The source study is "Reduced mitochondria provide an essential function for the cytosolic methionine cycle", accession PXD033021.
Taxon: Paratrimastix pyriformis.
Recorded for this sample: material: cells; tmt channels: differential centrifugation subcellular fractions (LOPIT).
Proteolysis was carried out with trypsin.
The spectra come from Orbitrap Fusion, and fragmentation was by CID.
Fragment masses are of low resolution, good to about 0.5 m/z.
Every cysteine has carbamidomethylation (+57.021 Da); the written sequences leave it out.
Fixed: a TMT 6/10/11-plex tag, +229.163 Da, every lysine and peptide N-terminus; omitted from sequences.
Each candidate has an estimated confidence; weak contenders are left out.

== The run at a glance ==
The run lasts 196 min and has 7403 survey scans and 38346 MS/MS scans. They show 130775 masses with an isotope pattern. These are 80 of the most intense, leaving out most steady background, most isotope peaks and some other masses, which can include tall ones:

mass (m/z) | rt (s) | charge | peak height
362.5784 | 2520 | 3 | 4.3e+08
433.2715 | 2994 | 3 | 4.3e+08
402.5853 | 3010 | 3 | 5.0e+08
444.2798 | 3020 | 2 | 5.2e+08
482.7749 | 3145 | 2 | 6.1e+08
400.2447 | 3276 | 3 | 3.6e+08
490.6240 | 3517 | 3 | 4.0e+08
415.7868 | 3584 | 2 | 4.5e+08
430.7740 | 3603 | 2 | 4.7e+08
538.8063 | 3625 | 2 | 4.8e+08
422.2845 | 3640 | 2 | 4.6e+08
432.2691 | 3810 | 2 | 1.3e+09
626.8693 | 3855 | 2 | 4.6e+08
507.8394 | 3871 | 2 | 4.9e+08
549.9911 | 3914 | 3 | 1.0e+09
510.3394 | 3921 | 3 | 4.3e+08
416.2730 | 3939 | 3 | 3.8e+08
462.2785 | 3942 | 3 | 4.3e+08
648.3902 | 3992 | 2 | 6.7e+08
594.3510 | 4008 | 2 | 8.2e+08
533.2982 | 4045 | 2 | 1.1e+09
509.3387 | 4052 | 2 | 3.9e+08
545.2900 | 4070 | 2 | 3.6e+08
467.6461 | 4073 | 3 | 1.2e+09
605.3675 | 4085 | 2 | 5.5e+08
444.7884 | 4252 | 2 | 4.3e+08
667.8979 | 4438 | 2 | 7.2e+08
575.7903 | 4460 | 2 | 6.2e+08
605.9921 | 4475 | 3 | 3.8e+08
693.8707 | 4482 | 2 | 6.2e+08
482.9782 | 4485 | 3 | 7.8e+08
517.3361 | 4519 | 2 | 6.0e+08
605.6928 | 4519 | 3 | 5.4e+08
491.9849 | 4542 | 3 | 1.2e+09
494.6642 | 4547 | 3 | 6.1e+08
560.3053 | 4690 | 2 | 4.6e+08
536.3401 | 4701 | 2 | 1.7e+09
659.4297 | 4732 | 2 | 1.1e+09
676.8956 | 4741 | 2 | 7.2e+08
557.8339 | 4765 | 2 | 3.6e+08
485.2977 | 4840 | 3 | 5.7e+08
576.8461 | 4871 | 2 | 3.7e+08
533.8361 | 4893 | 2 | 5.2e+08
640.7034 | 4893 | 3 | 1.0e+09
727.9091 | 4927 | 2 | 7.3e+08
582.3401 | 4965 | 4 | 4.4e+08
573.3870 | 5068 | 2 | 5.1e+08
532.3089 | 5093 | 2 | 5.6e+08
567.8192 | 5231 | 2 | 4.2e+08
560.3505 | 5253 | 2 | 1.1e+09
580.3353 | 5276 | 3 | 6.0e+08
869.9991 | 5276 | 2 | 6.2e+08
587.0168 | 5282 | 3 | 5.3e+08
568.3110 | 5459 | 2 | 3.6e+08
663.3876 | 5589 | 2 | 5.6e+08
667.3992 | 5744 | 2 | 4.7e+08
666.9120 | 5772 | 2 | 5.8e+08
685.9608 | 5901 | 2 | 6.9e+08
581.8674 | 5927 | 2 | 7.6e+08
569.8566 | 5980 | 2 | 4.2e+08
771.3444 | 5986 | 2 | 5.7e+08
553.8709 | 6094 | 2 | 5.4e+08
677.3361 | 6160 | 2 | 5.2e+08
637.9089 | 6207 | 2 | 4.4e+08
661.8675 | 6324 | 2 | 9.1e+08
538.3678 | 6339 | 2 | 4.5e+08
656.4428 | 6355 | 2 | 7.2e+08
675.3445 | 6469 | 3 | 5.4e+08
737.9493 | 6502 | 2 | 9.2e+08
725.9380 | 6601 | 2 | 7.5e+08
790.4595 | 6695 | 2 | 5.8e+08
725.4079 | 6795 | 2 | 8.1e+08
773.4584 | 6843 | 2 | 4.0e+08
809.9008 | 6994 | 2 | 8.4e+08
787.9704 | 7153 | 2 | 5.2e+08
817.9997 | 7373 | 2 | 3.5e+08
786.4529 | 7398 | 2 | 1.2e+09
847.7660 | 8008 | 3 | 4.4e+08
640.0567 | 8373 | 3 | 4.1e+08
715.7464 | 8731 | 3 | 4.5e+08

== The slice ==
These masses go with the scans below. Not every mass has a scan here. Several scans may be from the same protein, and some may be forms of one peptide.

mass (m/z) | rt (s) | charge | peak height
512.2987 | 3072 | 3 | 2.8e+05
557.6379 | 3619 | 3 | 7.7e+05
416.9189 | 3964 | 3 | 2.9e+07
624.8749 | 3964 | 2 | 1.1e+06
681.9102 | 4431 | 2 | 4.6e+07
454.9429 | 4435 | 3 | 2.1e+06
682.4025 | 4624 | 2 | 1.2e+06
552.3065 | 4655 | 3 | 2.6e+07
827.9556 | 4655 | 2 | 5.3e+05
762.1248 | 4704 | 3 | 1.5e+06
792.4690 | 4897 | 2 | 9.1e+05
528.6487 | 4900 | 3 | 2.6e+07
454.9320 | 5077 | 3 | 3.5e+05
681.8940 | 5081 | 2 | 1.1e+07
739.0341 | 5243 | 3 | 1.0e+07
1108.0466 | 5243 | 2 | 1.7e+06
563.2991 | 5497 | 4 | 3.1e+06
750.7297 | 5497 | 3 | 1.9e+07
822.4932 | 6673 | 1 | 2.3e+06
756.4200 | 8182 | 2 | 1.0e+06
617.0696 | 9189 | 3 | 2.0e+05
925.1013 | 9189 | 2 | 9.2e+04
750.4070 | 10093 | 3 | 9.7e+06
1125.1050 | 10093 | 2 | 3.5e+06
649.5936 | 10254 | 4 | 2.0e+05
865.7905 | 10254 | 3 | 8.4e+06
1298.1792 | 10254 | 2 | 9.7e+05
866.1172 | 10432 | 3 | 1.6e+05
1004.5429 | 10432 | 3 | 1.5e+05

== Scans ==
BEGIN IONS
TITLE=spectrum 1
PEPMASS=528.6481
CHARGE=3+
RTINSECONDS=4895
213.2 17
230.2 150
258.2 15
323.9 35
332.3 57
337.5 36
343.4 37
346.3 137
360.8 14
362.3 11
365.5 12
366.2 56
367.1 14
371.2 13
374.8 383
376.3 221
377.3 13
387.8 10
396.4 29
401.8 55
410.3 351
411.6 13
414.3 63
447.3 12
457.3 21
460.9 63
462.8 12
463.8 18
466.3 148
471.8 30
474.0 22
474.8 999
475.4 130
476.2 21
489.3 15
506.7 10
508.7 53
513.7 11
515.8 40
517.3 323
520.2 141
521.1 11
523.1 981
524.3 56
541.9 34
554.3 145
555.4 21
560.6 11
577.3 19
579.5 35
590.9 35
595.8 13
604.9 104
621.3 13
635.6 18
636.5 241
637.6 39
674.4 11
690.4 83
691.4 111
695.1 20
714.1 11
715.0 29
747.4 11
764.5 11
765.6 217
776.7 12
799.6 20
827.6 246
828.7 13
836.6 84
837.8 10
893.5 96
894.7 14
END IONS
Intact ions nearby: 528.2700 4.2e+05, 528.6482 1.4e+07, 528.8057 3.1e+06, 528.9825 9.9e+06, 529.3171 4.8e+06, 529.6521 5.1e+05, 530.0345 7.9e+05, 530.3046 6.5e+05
Shortlist:
1. LPNHGAEIFK, 0.99
From: Pyruvate:ferredoxin oxidoreductase (PAPYR_7937, A0ABQ8UEB4)
Assignments: 474.8 (b7++), 374.8 (b5++), 410.3 (b6++), 636.5 (y3), 376.3 (y1), 765.6 (y4), 554.3 (b3), 346.3 (b4++), 691.4 (b4), 604.9 (b9++), 893.5 (y6), 836.6 (y5), 515.8 (y7++), 637.6 (y3 M+1), 343.4 (b1), 555.4 (b3 M+1), 894.7 (y6 M+1), 377.3 (y1 M+1)

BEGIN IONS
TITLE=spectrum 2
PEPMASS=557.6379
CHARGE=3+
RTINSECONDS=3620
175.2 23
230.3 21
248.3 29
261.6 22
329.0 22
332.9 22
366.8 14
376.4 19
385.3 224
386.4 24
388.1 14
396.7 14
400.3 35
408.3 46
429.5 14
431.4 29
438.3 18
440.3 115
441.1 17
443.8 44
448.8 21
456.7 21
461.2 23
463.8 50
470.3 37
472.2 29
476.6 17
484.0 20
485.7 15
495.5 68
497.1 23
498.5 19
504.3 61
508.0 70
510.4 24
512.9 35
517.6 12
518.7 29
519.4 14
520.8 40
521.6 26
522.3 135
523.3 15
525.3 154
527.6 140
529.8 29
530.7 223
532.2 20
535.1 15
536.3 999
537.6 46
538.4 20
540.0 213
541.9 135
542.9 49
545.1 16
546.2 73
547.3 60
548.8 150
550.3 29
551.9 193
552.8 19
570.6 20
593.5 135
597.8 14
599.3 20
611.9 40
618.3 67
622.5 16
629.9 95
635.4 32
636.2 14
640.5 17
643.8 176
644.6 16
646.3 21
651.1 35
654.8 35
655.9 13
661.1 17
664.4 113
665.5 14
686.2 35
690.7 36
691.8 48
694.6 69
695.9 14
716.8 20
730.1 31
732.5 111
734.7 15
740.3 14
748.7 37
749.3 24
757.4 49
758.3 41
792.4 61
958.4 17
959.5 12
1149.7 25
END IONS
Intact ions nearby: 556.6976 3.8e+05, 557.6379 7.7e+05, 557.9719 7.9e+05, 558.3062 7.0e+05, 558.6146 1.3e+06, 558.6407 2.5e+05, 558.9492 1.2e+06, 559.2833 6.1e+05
Shortlist:
1. AVFANM[Oxidation]QAAHPIR, 0.99
From: Pyruvate:ferredoxin oxidoreductase (PAPYR_7937, A0ABQ8UEB4)
Assignments: 385.3 (y3), 530.7 (b8-H2O++), 540.0 (b8++), 551.9 (precursor-H2O+++), 643.8 (b10++), 527.6 (y9++), 522.3 (y4), 593.5 (y5), 440.3 (b6++), 664.4 (y6), 732.5 (b5), 618.3 (b4), 792.4 (y7), 470.3 (y8++), 400.3 (b2), 1149.7 (b9), 386.4 (y3 M+1), 175.2 (y1), 332.9 (y6++), 523.3 (y4 M+1), 665.5 (y6 M+1)

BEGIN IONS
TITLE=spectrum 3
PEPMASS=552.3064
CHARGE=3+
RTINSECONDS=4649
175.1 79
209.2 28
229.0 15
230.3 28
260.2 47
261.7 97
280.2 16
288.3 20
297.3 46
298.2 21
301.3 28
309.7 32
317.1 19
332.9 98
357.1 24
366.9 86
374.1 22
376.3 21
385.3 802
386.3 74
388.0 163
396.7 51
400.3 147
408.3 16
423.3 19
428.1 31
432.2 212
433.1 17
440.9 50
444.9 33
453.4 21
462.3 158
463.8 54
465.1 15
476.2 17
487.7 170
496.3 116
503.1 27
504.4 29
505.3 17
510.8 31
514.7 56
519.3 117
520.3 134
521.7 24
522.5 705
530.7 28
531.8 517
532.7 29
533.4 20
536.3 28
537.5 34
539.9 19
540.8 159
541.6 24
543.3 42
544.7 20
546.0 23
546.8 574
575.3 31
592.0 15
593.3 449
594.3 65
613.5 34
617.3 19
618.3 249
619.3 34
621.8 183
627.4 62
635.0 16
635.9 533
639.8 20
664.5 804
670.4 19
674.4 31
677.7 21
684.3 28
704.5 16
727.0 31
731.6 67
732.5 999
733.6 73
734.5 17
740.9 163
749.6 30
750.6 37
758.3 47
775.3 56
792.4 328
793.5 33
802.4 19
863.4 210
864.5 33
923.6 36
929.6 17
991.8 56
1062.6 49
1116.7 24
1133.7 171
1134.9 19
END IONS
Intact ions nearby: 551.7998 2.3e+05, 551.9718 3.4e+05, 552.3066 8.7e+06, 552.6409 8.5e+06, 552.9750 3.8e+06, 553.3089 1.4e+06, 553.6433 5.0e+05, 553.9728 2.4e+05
Compared with scan 2, this peptide measures about 15.99 Da lighter. Recurring here: that scan's b5, y1, y3, y4, y5, y6, y6++ and y7. Moved by the same mass, divided by the ion's charge: scan 2's b6++ to 432.2, b8++ to 531.8, b9 to 1133.7, b10++ to 635.9, y8++ to 462.3.
Shortlist:
1. AVFANMQAAHPIR, 0.99
From: Pyruvate:ferredoxin oxidoreductase (PAPYR_7937, A0ABQ8UEB4)
Assignments: 732.5 (b5), 664.5 (y6), 385.3 (y3), 522.5 (y4), 546.8 (precursor-H2O+++), 635.9 (b10++), 531.8 (b8++), 593.3 (y5), 792.4 (y7), 618.3 (b4), 432.2 (b6++), 863.4 (b6), 1133.7 (b9), 740.9 (b12++), 462.3 (y8++), 400.3 (b2), 519.3 (y9++ or a3), 496.3 (b7++), 332.9 (y6++), 261.7 (y4++), 366.9 (b5++), 175.1 (y1), 386.3 (y3 M+1), 733.6 (b5 M+1), 594.3 (y5 M+1), 1062.6 (b8), 923.6 (y8), 619.3 (b4 M+1), 864.5 (b6 M+1), 793.5 (y7 M+1), 504.4 (y4-H2O), 301.3 (b1), 1134.9 (b9 M+1)

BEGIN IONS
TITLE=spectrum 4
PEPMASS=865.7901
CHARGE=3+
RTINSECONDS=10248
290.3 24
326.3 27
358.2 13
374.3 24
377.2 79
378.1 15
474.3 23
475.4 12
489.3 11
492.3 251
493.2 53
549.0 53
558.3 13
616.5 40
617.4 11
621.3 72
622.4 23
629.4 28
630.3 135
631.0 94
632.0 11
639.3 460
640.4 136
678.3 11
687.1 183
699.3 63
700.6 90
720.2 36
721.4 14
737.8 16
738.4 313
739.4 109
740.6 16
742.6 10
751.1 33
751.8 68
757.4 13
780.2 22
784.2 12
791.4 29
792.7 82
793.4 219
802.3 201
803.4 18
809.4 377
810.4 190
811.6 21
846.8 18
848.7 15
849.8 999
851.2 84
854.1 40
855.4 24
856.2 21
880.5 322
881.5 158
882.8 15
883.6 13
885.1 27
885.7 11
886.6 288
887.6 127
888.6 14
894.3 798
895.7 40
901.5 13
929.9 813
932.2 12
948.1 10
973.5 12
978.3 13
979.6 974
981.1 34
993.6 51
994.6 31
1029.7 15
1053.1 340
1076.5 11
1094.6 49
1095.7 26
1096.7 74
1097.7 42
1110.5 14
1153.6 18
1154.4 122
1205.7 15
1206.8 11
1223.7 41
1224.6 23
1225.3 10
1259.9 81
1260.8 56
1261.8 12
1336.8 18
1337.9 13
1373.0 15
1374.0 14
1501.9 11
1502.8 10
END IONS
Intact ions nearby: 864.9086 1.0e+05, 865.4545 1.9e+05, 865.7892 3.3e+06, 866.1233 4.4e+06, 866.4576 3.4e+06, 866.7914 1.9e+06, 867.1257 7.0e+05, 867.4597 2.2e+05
Shortlist:
1. QVTAAGEPLYLETLAAVFDSDR, 0.99
From: Pyruvate:ferredoxin oxidoreductase (PAPYR_7937, A0ABQ8UEB4)
Assignments: 849.8 (b14-H2O++), 929.9 (b16++), 894.3 (b15++), 639.3 (y5), 809.4 (y7), 880.5 (y8), 738.4 (y6), 886.6 (b7), 492.3 (y4), 793.4 (b13-H2O++ or b13-NH3++), 802.3 (b13++), 810.4 (y7 M+1), 687.1 (b11++), 881.5 (y8 M+1), 640.4 (y5 M+1), 630.3 (b10++), 887.6 (b7 M+1), 739.4 (y6 M+1), 700.6 (b5), 1259.9 (b10), 377.2 (y3), 1096.7 (b9), 621.3 (y5-H2O), 1260.8 (b10 M+1), 493.2 (y4 M+1), 993.6 (y9), 1094.6 (y10), 1097.7 (b9 M+1), 1223.7 (y11), 994.6 (y9 M+1), 791.4 (y7-H2O), 629.4 (b4), 885.1 (b15-H2O++), 1095.7 (y10 M+1), 855.4 (y15++), 290.3 (y2), 1224.6 (y11 M+1), 474.3 (y4-H2O), 378.1 (y3 M+1), 1501.9 (b12), 1502.8 (b12 M+1)

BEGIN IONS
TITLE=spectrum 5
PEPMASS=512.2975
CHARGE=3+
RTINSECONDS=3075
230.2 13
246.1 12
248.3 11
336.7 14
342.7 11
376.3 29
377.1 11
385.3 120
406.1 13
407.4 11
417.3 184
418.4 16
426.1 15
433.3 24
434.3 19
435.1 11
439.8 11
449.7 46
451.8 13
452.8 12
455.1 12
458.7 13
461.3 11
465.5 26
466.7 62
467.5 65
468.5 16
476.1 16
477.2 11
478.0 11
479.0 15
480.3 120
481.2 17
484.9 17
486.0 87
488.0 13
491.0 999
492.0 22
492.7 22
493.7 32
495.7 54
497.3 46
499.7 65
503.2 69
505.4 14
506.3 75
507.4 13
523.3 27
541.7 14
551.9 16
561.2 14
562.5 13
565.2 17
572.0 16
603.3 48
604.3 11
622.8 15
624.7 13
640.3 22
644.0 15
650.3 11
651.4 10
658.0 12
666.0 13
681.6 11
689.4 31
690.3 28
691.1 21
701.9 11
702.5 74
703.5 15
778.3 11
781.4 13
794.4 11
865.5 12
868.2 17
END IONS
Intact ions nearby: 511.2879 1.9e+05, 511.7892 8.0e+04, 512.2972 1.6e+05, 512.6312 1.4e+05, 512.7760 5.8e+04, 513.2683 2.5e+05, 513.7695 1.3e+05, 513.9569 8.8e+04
Shortlist:
1. RGQM[Oxidation]DVLGGK, 0.90
From: Pyruvate:ferredoxin oxidoreductase (PAPYR_7937, A0ABQ8UEB4)
Assignments: 417.3 (b5++), 702.5 (y5), 466.7 (b6++), 603.3 (y4), 376.3 (y1), 523.3 (b7++), 433.3 (y2), 703.5 (y5 M+1), 604.3 (y4 M+1)

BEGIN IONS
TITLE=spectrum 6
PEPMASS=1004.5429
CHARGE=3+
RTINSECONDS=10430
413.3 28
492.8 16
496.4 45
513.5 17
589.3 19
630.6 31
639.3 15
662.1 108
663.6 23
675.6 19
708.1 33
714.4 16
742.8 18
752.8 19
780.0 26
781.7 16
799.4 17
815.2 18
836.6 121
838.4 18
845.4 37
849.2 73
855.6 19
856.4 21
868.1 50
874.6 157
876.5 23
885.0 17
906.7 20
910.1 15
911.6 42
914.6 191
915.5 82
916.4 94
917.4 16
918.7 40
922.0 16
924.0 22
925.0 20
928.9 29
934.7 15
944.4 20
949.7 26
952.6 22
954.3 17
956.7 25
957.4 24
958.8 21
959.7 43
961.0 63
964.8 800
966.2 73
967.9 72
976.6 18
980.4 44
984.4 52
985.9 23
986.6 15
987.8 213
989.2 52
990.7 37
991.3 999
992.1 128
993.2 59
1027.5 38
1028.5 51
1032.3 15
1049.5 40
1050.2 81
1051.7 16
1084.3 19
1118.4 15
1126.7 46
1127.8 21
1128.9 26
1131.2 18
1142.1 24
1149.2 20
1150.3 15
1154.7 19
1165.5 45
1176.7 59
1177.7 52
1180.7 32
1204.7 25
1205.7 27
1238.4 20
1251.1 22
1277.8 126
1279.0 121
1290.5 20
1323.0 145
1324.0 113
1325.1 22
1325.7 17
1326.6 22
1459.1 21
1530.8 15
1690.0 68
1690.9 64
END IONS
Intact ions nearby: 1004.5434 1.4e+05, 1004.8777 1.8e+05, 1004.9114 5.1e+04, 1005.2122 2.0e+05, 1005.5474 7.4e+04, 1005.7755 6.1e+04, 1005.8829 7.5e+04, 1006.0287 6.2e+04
Shortlist:
1. FSVGLDNDVTPDSLPVVLPLSEEALR, 0.90
From: Pyruvate:ferredoxin oxidoreductase (PAPYR_7937, A0ABQ8UEB4)
Assignments: 914.6 (y8), 1323.0 (y12), 1277.8 (b10), 836.6 (b14-H2O++), 1324.0 (y12 M+1), 662.1 (y12++), 915.5 (y8 M+1), 1690.0 (b14), 1690.9 (b14 M+1), 1176.7 (b9), 1177.7 (b9 M+1), 868.1 (y16++), 1126.7 (y10), 918.7 (y17++), 780.0 (b13-H2O++), 1127.8 (y10 M+1)

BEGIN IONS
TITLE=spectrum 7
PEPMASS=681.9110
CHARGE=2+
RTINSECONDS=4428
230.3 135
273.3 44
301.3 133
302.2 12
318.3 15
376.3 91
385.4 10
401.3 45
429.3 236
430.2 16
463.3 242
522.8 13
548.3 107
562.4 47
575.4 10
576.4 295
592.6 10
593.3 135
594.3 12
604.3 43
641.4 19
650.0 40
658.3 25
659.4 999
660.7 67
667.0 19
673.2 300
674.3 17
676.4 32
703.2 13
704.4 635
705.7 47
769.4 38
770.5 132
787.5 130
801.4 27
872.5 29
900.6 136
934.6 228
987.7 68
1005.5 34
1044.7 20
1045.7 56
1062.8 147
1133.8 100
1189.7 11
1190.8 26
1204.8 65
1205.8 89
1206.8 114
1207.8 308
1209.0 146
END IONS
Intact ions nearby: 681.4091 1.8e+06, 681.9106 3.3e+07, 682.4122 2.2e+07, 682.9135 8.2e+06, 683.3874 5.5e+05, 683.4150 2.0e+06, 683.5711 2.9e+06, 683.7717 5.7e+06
Shortlist:
1. AQFQPVSK, 0.99
From: Pyruvate:ferredoxin oxidoreductase (PAPYR_7937, A0ABQ8UEB4)
Assignments: 659.4 (y4), 704.4 (b4), 673.2 (precursor-H2O++), 576.4 (b3), 463.3 (y2), 429.3 (b2), 934.6 (y6), 1062.8 (y7), 900.6 (b6), 301.3 (b1), 770.5 (y5-NH3), 787.5 (y5), 548.3 (a3), 376.3 (y1), 987.7 (b7), 1045.7 (y7-NH3), 562.4 (y3), 401.3 (a2), 273.3 (a1), 769.4 (y5-H2O), 676.4 (a4), 872.5 (a6), 801.4 (b5), 1044.7 (y7-H2O), 430.2 (b2 M+1)

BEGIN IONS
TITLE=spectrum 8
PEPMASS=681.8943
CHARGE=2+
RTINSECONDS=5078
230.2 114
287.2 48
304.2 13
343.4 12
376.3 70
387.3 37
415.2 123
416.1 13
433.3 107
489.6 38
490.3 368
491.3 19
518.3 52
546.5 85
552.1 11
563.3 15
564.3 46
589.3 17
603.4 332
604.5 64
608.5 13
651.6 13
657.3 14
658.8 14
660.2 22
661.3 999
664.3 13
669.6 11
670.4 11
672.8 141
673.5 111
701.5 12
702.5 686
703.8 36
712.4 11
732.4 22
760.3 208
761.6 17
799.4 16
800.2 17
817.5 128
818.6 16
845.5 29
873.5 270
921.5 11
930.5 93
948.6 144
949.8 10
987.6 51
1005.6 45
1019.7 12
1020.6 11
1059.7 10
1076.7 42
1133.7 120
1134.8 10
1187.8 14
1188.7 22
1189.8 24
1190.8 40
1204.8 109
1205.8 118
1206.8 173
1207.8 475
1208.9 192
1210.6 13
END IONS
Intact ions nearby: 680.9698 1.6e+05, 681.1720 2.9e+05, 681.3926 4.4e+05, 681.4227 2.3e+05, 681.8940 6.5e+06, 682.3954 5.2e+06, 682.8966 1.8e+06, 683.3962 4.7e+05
Compared with scan 5, the neutral mass is about 172.10 Da lighter. Recurring here: scan 5's y1, y2, y4 and y5.
Shortlist:
1. GQMDVLGGK, 0.99
From: Pyruvate:ferredoxin oxidoreductase (PAPYR_7937, A0ABQ8UEB4)
Assignments: 661.3 (b4), 702.5 (y5), 490.3 (y3), 603.4 (y4), 873.5 (b6), 760.3 (b5), 948.6 (y7), 672.8 (precursor-H2O++), 817.5 (y6), 415.2 (b2), 433.3 (y2), 930.5 (b7), 376.3 (y1), 604.5 (y4 M+1), 518.3 (a3), 987.6 (b8), 287.2 (b1), 1076.7 (y8), 387.3 (a2), 845.5 (a6), 732.4 (a5), 491.3 (y3 M+1), 818.6 (y6 M+1), 416.1 (b2 M+1), 949.8 (y7 M+1)

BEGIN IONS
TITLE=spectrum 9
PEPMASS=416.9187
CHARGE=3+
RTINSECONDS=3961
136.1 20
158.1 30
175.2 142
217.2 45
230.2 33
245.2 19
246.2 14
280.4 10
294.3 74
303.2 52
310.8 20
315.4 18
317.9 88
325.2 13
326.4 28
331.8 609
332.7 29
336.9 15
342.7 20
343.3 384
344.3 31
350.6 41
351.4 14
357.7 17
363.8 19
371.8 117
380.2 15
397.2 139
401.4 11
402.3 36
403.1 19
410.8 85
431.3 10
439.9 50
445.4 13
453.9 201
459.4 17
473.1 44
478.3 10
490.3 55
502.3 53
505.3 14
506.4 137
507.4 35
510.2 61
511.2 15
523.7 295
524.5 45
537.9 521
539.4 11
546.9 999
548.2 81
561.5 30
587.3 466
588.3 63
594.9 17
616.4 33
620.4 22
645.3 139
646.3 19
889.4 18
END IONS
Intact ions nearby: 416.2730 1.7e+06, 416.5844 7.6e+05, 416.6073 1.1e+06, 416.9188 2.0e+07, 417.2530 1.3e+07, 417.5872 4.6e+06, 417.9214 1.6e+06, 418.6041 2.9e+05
Shortlist:
1. LYRPFPAR, 0.99
From: Pyruvate:ferredoxin oxidoreductase (PAPYR_7937, A0ABQ8UEB4)
Assignments: 331.8 (b3++), 537.9 (b7++), 587.3 (y5), 343.3 (b1 or y3), 453.9 (b5++ or y7++), 175.2 (y1), 506.4 (b2), 294.3 (y5++), 588.3 (y5 M+1), 490.3 (y4), 502.3 (b6++), 507.4 (b2 M+1), 158.1 (y1-NH3), 136.1 (immonium Y)

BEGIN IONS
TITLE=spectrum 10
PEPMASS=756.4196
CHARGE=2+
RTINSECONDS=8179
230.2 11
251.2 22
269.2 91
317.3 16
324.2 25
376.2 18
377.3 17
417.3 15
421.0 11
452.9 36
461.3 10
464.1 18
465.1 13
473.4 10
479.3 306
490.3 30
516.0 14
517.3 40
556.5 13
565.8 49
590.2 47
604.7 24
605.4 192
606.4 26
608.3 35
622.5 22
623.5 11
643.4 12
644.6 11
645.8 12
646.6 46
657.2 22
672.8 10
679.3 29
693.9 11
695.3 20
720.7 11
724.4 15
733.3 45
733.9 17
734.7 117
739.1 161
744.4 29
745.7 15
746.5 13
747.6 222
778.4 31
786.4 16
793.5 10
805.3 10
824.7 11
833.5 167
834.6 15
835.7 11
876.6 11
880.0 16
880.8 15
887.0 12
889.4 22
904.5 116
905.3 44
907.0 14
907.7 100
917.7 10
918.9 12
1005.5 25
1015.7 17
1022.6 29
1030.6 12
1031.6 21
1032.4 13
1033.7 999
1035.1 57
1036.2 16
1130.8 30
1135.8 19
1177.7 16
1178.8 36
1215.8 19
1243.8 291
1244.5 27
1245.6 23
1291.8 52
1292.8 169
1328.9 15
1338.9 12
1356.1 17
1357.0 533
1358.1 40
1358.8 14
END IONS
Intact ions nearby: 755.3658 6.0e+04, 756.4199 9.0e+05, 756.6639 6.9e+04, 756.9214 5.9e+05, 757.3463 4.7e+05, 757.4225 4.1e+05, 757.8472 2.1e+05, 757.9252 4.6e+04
Shortlist:
1. FLDEVAEPILH, 0.99
From: Pyruvate:ferredoxin oxidoreductase (PAPYR_7937, A0ABQ8UEB4)
Assignments: 1033.7 (b7), 1357.0 (b10), 479.3 (y4), 1243.8 (b9), 747.6 (precursor-H2O++), 605.4 (b3), 833.5 (b5), 734.7 (b4), 904.5 (b6), 907.7 (y8), 269.2 (y2), 905.3 (b6 M+1), 1358.1 (b10 M+1), 608.3 (y5), 778.4 (y7), 490.3 (b2), 1130.8 (b8), 1022.6 (y9), 606.4 (b3 M+1), 889.4 (y8-H2O), 251.2 (y2-H2O), 834.6 (b5 M+1)

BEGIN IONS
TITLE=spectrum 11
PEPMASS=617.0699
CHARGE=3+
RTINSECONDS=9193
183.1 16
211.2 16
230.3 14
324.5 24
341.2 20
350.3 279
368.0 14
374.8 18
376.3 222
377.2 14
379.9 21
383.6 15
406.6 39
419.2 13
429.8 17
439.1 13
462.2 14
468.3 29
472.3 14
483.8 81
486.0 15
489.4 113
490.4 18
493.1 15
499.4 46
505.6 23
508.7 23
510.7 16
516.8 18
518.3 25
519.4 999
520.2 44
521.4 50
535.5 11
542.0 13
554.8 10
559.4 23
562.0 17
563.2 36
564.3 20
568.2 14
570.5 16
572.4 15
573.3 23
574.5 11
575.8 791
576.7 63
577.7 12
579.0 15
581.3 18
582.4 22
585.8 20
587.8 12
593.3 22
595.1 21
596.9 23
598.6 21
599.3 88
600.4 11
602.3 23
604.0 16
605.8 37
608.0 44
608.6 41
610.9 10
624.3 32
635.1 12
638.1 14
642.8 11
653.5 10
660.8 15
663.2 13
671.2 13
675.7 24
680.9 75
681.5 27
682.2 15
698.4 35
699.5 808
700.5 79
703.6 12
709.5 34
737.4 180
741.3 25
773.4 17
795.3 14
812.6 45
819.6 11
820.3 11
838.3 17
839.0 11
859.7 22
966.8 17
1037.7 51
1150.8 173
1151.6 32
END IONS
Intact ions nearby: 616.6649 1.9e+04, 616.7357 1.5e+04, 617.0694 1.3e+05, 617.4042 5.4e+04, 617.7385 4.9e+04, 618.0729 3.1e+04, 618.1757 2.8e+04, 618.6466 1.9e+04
Shortlist:
1. GVLPIEQALPLLK, 0.99
From: Pyruvate:ferredoxin oxidoreductase (PAPYR_7937, A0ABQ8UEB4)
Assignments: 519.4 (b8++), 699.5 (y4), 575.8 (b9++), 350.3 (y4++), 376.3 (y1), 737.4 (b12++), 1150.8 (b9), 489.4 (y2), 483.8 (b7++), 700.5 (y4 M+1), 680.9 (b11++), 1037.7 (b8), 499.4 (b3), 812.6 (y5), 709.5 (b5), 1151.6 (b9 M+1), 624.3 (b10++), 602.3 (y3), 490.4 (y2 M+1), 377.2 (y1 M+1)

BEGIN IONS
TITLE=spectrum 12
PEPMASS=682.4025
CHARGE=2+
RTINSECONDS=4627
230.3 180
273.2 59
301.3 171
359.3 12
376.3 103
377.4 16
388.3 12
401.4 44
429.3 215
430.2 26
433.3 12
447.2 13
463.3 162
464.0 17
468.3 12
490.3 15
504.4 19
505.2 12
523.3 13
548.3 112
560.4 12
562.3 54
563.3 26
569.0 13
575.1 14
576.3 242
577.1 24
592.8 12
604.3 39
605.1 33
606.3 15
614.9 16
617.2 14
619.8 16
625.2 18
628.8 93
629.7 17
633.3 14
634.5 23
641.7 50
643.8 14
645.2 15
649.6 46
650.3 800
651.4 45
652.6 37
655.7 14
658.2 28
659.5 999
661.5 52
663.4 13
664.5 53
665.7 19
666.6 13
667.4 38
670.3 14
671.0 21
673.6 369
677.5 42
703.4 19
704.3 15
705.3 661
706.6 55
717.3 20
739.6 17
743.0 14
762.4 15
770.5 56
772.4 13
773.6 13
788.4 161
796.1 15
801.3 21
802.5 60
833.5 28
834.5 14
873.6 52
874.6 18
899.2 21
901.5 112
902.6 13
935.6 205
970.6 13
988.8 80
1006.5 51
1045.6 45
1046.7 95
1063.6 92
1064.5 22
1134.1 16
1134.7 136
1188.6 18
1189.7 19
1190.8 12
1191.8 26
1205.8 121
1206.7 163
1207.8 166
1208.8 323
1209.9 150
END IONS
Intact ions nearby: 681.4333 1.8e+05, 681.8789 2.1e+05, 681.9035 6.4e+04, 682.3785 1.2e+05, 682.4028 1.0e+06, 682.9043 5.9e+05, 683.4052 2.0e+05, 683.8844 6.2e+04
Compared with scan 7, the neutral mass is about 0.98 Da heavier. Recurring here: scan 7's b1, b2, b3, y1, y2, y3 and y4.
Shortlist:
1. AQFQ[Deamidated]PVSK, 0.99
From: Pyruvate:ferredoxin oxidoreductase (PAPYR_7937, A0ABQ8UEB4)
Assignments: 659.5 (y4), 705.3 (b4), 673.6 (precursor-H2O++), 576.3 (b3), 429.3 (b2), 935.6 (y6), 301.3 (b1), 463.3 (y2), 788.4 (y5), 548.3 (a3), 901.5 (b6), 376.3 (y1), 1063.6 (y7), 802.5 (b5), 273.2 (a1), 770.5 (y5-H2O), 562.3 (y3), 873.6 (a6), 1045.6 (y7-H2O), 401.4 (a2), 677.5 (a4), 430.2 (b2 M+1), 563.3 (y3 M+1), 1064.5 (y7 M+1), 377.4 (y1 M+1), 902.6 (b6 M+1)

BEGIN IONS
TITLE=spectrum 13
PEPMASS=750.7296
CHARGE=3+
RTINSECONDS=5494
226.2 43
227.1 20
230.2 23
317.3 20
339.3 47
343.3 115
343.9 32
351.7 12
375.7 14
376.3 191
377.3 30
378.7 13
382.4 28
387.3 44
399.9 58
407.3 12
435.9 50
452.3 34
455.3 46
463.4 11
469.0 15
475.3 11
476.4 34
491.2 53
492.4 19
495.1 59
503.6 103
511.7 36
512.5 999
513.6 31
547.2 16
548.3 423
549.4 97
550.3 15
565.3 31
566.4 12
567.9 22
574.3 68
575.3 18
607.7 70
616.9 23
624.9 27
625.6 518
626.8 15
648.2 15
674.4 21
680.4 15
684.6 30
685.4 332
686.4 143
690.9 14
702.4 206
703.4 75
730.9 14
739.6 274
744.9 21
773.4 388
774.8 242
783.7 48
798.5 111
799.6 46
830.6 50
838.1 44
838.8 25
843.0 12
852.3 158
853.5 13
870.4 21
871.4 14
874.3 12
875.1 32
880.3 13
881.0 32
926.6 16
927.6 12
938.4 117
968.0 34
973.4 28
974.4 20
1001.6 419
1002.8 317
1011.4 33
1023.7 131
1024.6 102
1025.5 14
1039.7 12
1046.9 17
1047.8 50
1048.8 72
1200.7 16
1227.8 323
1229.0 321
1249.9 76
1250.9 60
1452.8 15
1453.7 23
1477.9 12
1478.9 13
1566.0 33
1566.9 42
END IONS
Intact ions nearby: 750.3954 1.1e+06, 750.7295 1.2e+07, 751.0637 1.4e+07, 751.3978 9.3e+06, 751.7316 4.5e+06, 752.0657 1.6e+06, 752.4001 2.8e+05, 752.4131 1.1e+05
Shortlist:
1. SWAQAPMPEPQLHGDK, 0.99
From: Pyruvate:ferredoxin oxidoreductase (PAPYR_7937, A0ABQ8UEB4)
Assignments: 512.5 (y7++), 625.6 (y9++), 548.3 (y3), 1001.6 (b7), 773.4 (b5), 685.4 (y4), 1227.8 (b9), 739.6 (y11++), 774.8 (y12++ or b12-H2O++), 702.4 (b4), 376.3 (y1), 852.3 (b13++), 686.4 (y4 M+1), 1023.7 (y7), 938.4 (b15++), 343.3 (y4++), 798.5 (y5), 1024.6 (y7 M+1), 549.4 (y3 M+1), 703.4 (b4 M+1), 574.3 (b3), 399.9 (y5++), 491.2 (y2), 783.7 (b12++), 799.6 (y5 M+1), 1566.0 (b12), 377.3 (y1 M+1), 567.9 (y8-H2O++), 870.4 (b6), 492.4 (y2 M+1), 575.3 (b3 M+1), 871.4 (b6 M+1), 1478.9 (y11 M+1), 1477.9 (y11)

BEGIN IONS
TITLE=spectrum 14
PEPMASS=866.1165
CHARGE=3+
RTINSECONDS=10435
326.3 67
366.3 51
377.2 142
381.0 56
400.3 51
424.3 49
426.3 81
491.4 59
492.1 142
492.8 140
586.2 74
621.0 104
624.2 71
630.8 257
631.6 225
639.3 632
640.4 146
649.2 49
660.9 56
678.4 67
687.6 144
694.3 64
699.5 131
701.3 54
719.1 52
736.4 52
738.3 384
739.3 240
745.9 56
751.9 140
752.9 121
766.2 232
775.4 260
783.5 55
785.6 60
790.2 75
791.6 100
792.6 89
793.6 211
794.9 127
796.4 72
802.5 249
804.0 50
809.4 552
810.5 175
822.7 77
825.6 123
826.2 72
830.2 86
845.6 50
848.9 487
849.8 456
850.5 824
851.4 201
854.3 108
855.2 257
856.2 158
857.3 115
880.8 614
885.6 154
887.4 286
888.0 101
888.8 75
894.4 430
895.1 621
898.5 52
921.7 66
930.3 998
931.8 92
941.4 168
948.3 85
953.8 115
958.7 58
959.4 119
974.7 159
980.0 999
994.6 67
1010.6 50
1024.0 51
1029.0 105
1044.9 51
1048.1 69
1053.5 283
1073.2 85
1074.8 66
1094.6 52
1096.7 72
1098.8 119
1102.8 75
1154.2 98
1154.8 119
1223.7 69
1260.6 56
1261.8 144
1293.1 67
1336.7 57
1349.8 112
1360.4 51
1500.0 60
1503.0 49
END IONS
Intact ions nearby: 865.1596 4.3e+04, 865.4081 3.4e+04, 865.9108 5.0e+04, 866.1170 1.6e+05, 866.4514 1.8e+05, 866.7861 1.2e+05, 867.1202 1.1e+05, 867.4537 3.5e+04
Relative to scan 4, this peptide measures about 0.98 Da heavier. The peaks in common include that scan's y3, y4, y5, y6, y7, y8, y10 and y11.
Shortlist:
1. Q[Deamidated]VTAAGEPLYLETLAAVFDSDR, 0.95
From: Pyruvate:ferredoxin oxidoreductase (PAPYR_7937, A0ABQ8UEB4)
Assignments: 980.0 (b17++), 930.3 (b16++), 639.3 (y5), 880.8 (y8), 809.4 (y7), 894.4 (b15++), 738.3 (y6), 887.4 (b7), 1053.5 (b18++), 802.5 (b13++), 739.3 (y6 M+1), 793.6 (b13-H2O++), 810.5 (y7 M+1), 885.6 (b15-H2O++), 640.4 (y5 M+1), 687.6 (b11++), 377.2 (y3), 492.1 (y4), 751.9 (b12++), 1154.2 (b20++), 948.3 (y17++), 1223.7 (y11), 678.4 (b11-H2O++), 1336.7 (y12), 1260.6 (b10), 701.3 (b5), 1094.6 (y10), 1503.0 (b12)

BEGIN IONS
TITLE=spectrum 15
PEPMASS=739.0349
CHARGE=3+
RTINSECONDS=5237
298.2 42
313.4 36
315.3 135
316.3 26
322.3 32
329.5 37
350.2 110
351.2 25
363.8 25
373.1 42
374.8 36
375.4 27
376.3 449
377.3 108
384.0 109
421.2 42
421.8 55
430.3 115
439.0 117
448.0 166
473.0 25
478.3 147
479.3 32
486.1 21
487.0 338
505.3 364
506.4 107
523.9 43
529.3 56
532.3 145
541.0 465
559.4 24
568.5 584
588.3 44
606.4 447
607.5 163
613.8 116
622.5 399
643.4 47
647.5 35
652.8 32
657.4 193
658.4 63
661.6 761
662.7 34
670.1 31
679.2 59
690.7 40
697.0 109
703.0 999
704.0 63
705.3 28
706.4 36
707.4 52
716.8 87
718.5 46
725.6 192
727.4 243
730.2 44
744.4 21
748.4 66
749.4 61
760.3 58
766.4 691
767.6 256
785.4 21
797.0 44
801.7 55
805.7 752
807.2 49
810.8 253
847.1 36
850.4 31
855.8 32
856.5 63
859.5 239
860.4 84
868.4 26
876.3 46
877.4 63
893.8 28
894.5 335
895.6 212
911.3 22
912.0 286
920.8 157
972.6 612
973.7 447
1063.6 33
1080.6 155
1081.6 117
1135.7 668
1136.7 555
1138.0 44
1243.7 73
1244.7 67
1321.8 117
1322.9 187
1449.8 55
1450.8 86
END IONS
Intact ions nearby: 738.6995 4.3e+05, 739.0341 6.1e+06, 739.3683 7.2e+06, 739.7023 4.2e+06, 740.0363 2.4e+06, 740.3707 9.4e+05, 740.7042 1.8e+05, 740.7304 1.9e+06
Shortlist:
1. GGGQNTDIYWQCTEK, 0.99
From: Pyruvate:ferredoxin oxidoreductase (PAPYR_7937, A0ABQ8UEB4)
Assignments: 661.6 (b10++), 805.7 (b12++), 766.4 (y4), 1135.7 (b9), 972.6 (b8), 568.5 (b9++), 1136.7 (b9 M+1), 541.0 (y6++), 376.3 (y1), 606.4 (y3), 973.7 (b8 M+1), 622.5 (y7++), 505.3 (y2), 487.0 (b8++), 894.5 (y5), 767.6 (y4 M+1), 727.4 (b6-NH3 or y9-H2O++), 859.5 (b7), 895.6 (y5 M+1), 725.6 (b11++), 448.0 (y5++), 607.5 (y3 M+1), 920.8 (b14++), 1080.6 (y6), 1081.6 (y6 M+1), 430.3 (b7++), 384.0 (y4++), 377.3 (y1 M+1), 506.4 (y2 M+1), 860.4 (b7 M+1), 1243.7 (y7), 1244.7 (y7 M+1), 748.4 (y4-H2O), 529.3 (b4), 1449.8 (b11), 643.4 (b5), 744.4 (b6)

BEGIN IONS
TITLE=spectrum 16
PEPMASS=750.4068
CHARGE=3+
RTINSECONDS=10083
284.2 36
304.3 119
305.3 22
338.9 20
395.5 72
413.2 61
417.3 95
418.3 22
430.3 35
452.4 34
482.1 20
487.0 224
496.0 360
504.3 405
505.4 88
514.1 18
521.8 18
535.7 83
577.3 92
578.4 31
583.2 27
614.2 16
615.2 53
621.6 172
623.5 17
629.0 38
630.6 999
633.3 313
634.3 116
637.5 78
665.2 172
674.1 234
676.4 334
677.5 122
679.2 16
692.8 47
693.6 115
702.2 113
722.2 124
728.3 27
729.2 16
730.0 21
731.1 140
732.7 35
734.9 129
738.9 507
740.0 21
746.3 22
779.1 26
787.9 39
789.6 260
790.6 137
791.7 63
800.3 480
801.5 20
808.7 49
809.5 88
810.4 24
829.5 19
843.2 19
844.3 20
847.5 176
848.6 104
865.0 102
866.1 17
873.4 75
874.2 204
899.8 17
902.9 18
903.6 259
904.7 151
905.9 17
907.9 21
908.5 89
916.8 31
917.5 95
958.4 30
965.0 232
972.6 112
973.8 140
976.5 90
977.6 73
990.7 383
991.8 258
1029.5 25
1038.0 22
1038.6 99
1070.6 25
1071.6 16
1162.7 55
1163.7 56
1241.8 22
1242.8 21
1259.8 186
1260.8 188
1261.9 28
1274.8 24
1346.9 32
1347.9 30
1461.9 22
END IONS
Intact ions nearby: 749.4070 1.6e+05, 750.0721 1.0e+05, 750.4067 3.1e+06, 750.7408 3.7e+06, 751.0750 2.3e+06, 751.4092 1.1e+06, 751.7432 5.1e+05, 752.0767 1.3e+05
Shortlist:
1. SIFVLNSPWETLESLER, 0.99
From: Pyruvate:ferredoxin oxidoreductase (PAPYR_7937, A0ABQ8UEB4)
Assignments: 630.6 (y10++), 800.3 (b12-H2O++), 504.3 (y4), 990.7 (b7), 496.0 (b7++), 676.4 (b4), 633.3 (y5), 789.6 (b5), 903.6 (b6), 991.8 (b7 M+1), 674.1 (y11++), 1259.8 (y10), 847.5 (y7), 904.7 (b6 M+1), 731.1 (y12++), 973.8 (b15++), 790.6 (b5 M+1), 677.5 (b4 M+1), 304.3 (y2), 634.3 (y5 M+1), 702.2 (b10++), 972.6 (b7-H2O), 848.6 (y7 M+1), 417.3 (y3), 577.3 (b3), 976.5 (y8), 505.4 (y4 M+1), 637.5 (b9++), 1162.7 (y9), 430.3 (b2), 578.4 (b3 M+1), 746.3 (y6), 418.3 (y3 M+1)

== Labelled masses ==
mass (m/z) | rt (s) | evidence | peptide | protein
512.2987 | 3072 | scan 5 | RGQM[Oxidation]DVLGGK | Pyruvate:ferredoxin oxidoreductase (A0ABQ8UEB4)
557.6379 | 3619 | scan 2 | AVFANM[Oxidation]QAAHPIR | Pyruvate:ferredoxin oxidoreductase (A0ABQ8UEB4)
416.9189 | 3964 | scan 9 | LYRPFPAR | Pyruvate:ferredoxin oxidoreductase (A0ABQ8UEB4)
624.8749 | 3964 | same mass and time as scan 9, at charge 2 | LYRPFPAR | Pyruvate:ferredoxin oxidoreductase (A0ABQ8UEB4)
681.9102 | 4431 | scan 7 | AQFQPVSK | Pyruvate:ferredoxin oxidoreductase (A0ABQ8UEB4)
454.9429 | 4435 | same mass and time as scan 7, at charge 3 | AQFQPVSK | Pyruvate:ferredoxin oxidoreductase (A0ABQ8UEB4)
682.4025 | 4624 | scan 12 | AQFQ[Deamidated]PVSK | Pyruvate:ferredoxin oxidoreductase (A0ABQ8UEB4)
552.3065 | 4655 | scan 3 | AVFANMQAAHPIR | Pyruvate:ferredoxin oxidoreductase (A0ABQ8UEB4)
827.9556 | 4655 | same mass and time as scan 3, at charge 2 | AVFANMQAAHPIR | Pyruvate:ferredoxin oxidoreductase (A0ABQ8UEB4)
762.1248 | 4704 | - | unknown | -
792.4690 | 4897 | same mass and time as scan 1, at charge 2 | LPNHGAEIFK | Pyruvate:ferredoxin oxidoreductase (A0ABQ8UEB4)
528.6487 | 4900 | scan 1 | LPNHGAEIFK | Pyruvate:ferredoxin oxidoreductase (A0ABQ8UEB4)
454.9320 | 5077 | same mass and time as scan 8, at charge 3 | GQMDVLGGK | Pyruvate:ferredoxin oxidoreductase (A0ABQ8UEB4)
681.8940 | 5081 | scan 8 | GQMDVLGGK | Pyruvate:ferredoxin oxidoreductase (A0ABQ8UEB4)
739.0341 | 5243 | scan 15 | GGGQNTDIYWQCTEK | Pyruvate:ferredoxin oxidoreductase (A0ABQ8UEB4)
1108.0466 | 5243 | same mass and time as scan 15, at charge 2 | GGGQNTDIYWQCTEK | Pyruvate:ferredoxin oxidoreductase (A0ABQ8UEB4)
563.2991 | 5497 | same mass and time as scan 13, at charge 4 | SWAQAPMPEPQLHGDK | Pyruvate:ferredoxin oxidoreductase (A0ABQ8UEB4)
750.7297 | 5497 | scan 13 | SWAQAPMPEPQLHGDK | Pyruvate:ferredoxin oxidoreductase (A0ABQ8UEB4)
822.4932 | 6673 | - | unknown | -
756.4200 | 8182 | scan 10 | FLDEVAEPILH | Pyruvate:ferredoxin oxidoreductase (A0ABQ8UEB4)
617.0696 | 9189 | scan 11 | GVLPIEQALPLLK | Pyruvate:ferredoxin oxidoreductase (A0ABQ8UEB4)
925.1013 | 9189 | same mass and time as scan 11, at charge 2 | GVLPIEQALPLLK | Pyruvate:ferredoxin oxidoreductase (A0ABQ8UEB4)
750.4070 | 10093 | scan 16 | SIFVLNSPWETLESLER | Pyruvate:ferredoxin oxidoreductase (A0ABQ8UEB4)
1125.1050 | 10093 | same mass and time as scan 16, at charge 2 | SIFVLNSPWETLESLER | Pyruvate:ferredoxin oxidoreductase (A0ABQ8UEB4)
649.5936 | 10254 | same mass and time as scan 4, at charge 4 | QVTAAGEPLYLETLAAVFDSDR | Pyruvate:ferredoxin oxidoreductase (A0ABQ8UEB4)
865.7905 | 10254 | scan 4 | QVTAAGEPLYLETLAAVFDSDR | Pyruvate:ferredoxin oxidoreductase (A0ABQ8UEB4)
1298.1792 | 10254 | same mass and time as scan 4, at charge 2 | QVTAAGEPLYLETLAAVFDSDR | Pyruvate:ferredoxin oxidoreductase (A0ABQ8UEB4)
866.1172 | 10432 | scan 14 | Q[Deamidated]VTAAGEPLYLETLAAVFDSDR | Pyruvate:ferredoxin oxidoreductase (A0ABQ8UEB4)
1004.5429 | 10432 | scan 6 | FSVGLDNDVTPDSLPVVLPLSEEALR | Pyruvate:ferredoxin oxidoreductase (A0ABQ8UEB4)

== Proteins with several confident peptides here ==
- Scans 1, 2, 3, 4, 5, 6, 7, 8, 9, 10, 11, 12, 13, 14, 15 and 16: 13 peptides of Pyruvate:ferredoxin oxidoreductase (PAPYR_7937, A0ABQ8UEB4). These scans cover residues 219-233, 339-346, 367-398, 413-425, 427-452, 555-571, 619-631, 668-694, 697-704 and 835-844 of its 1274 residues.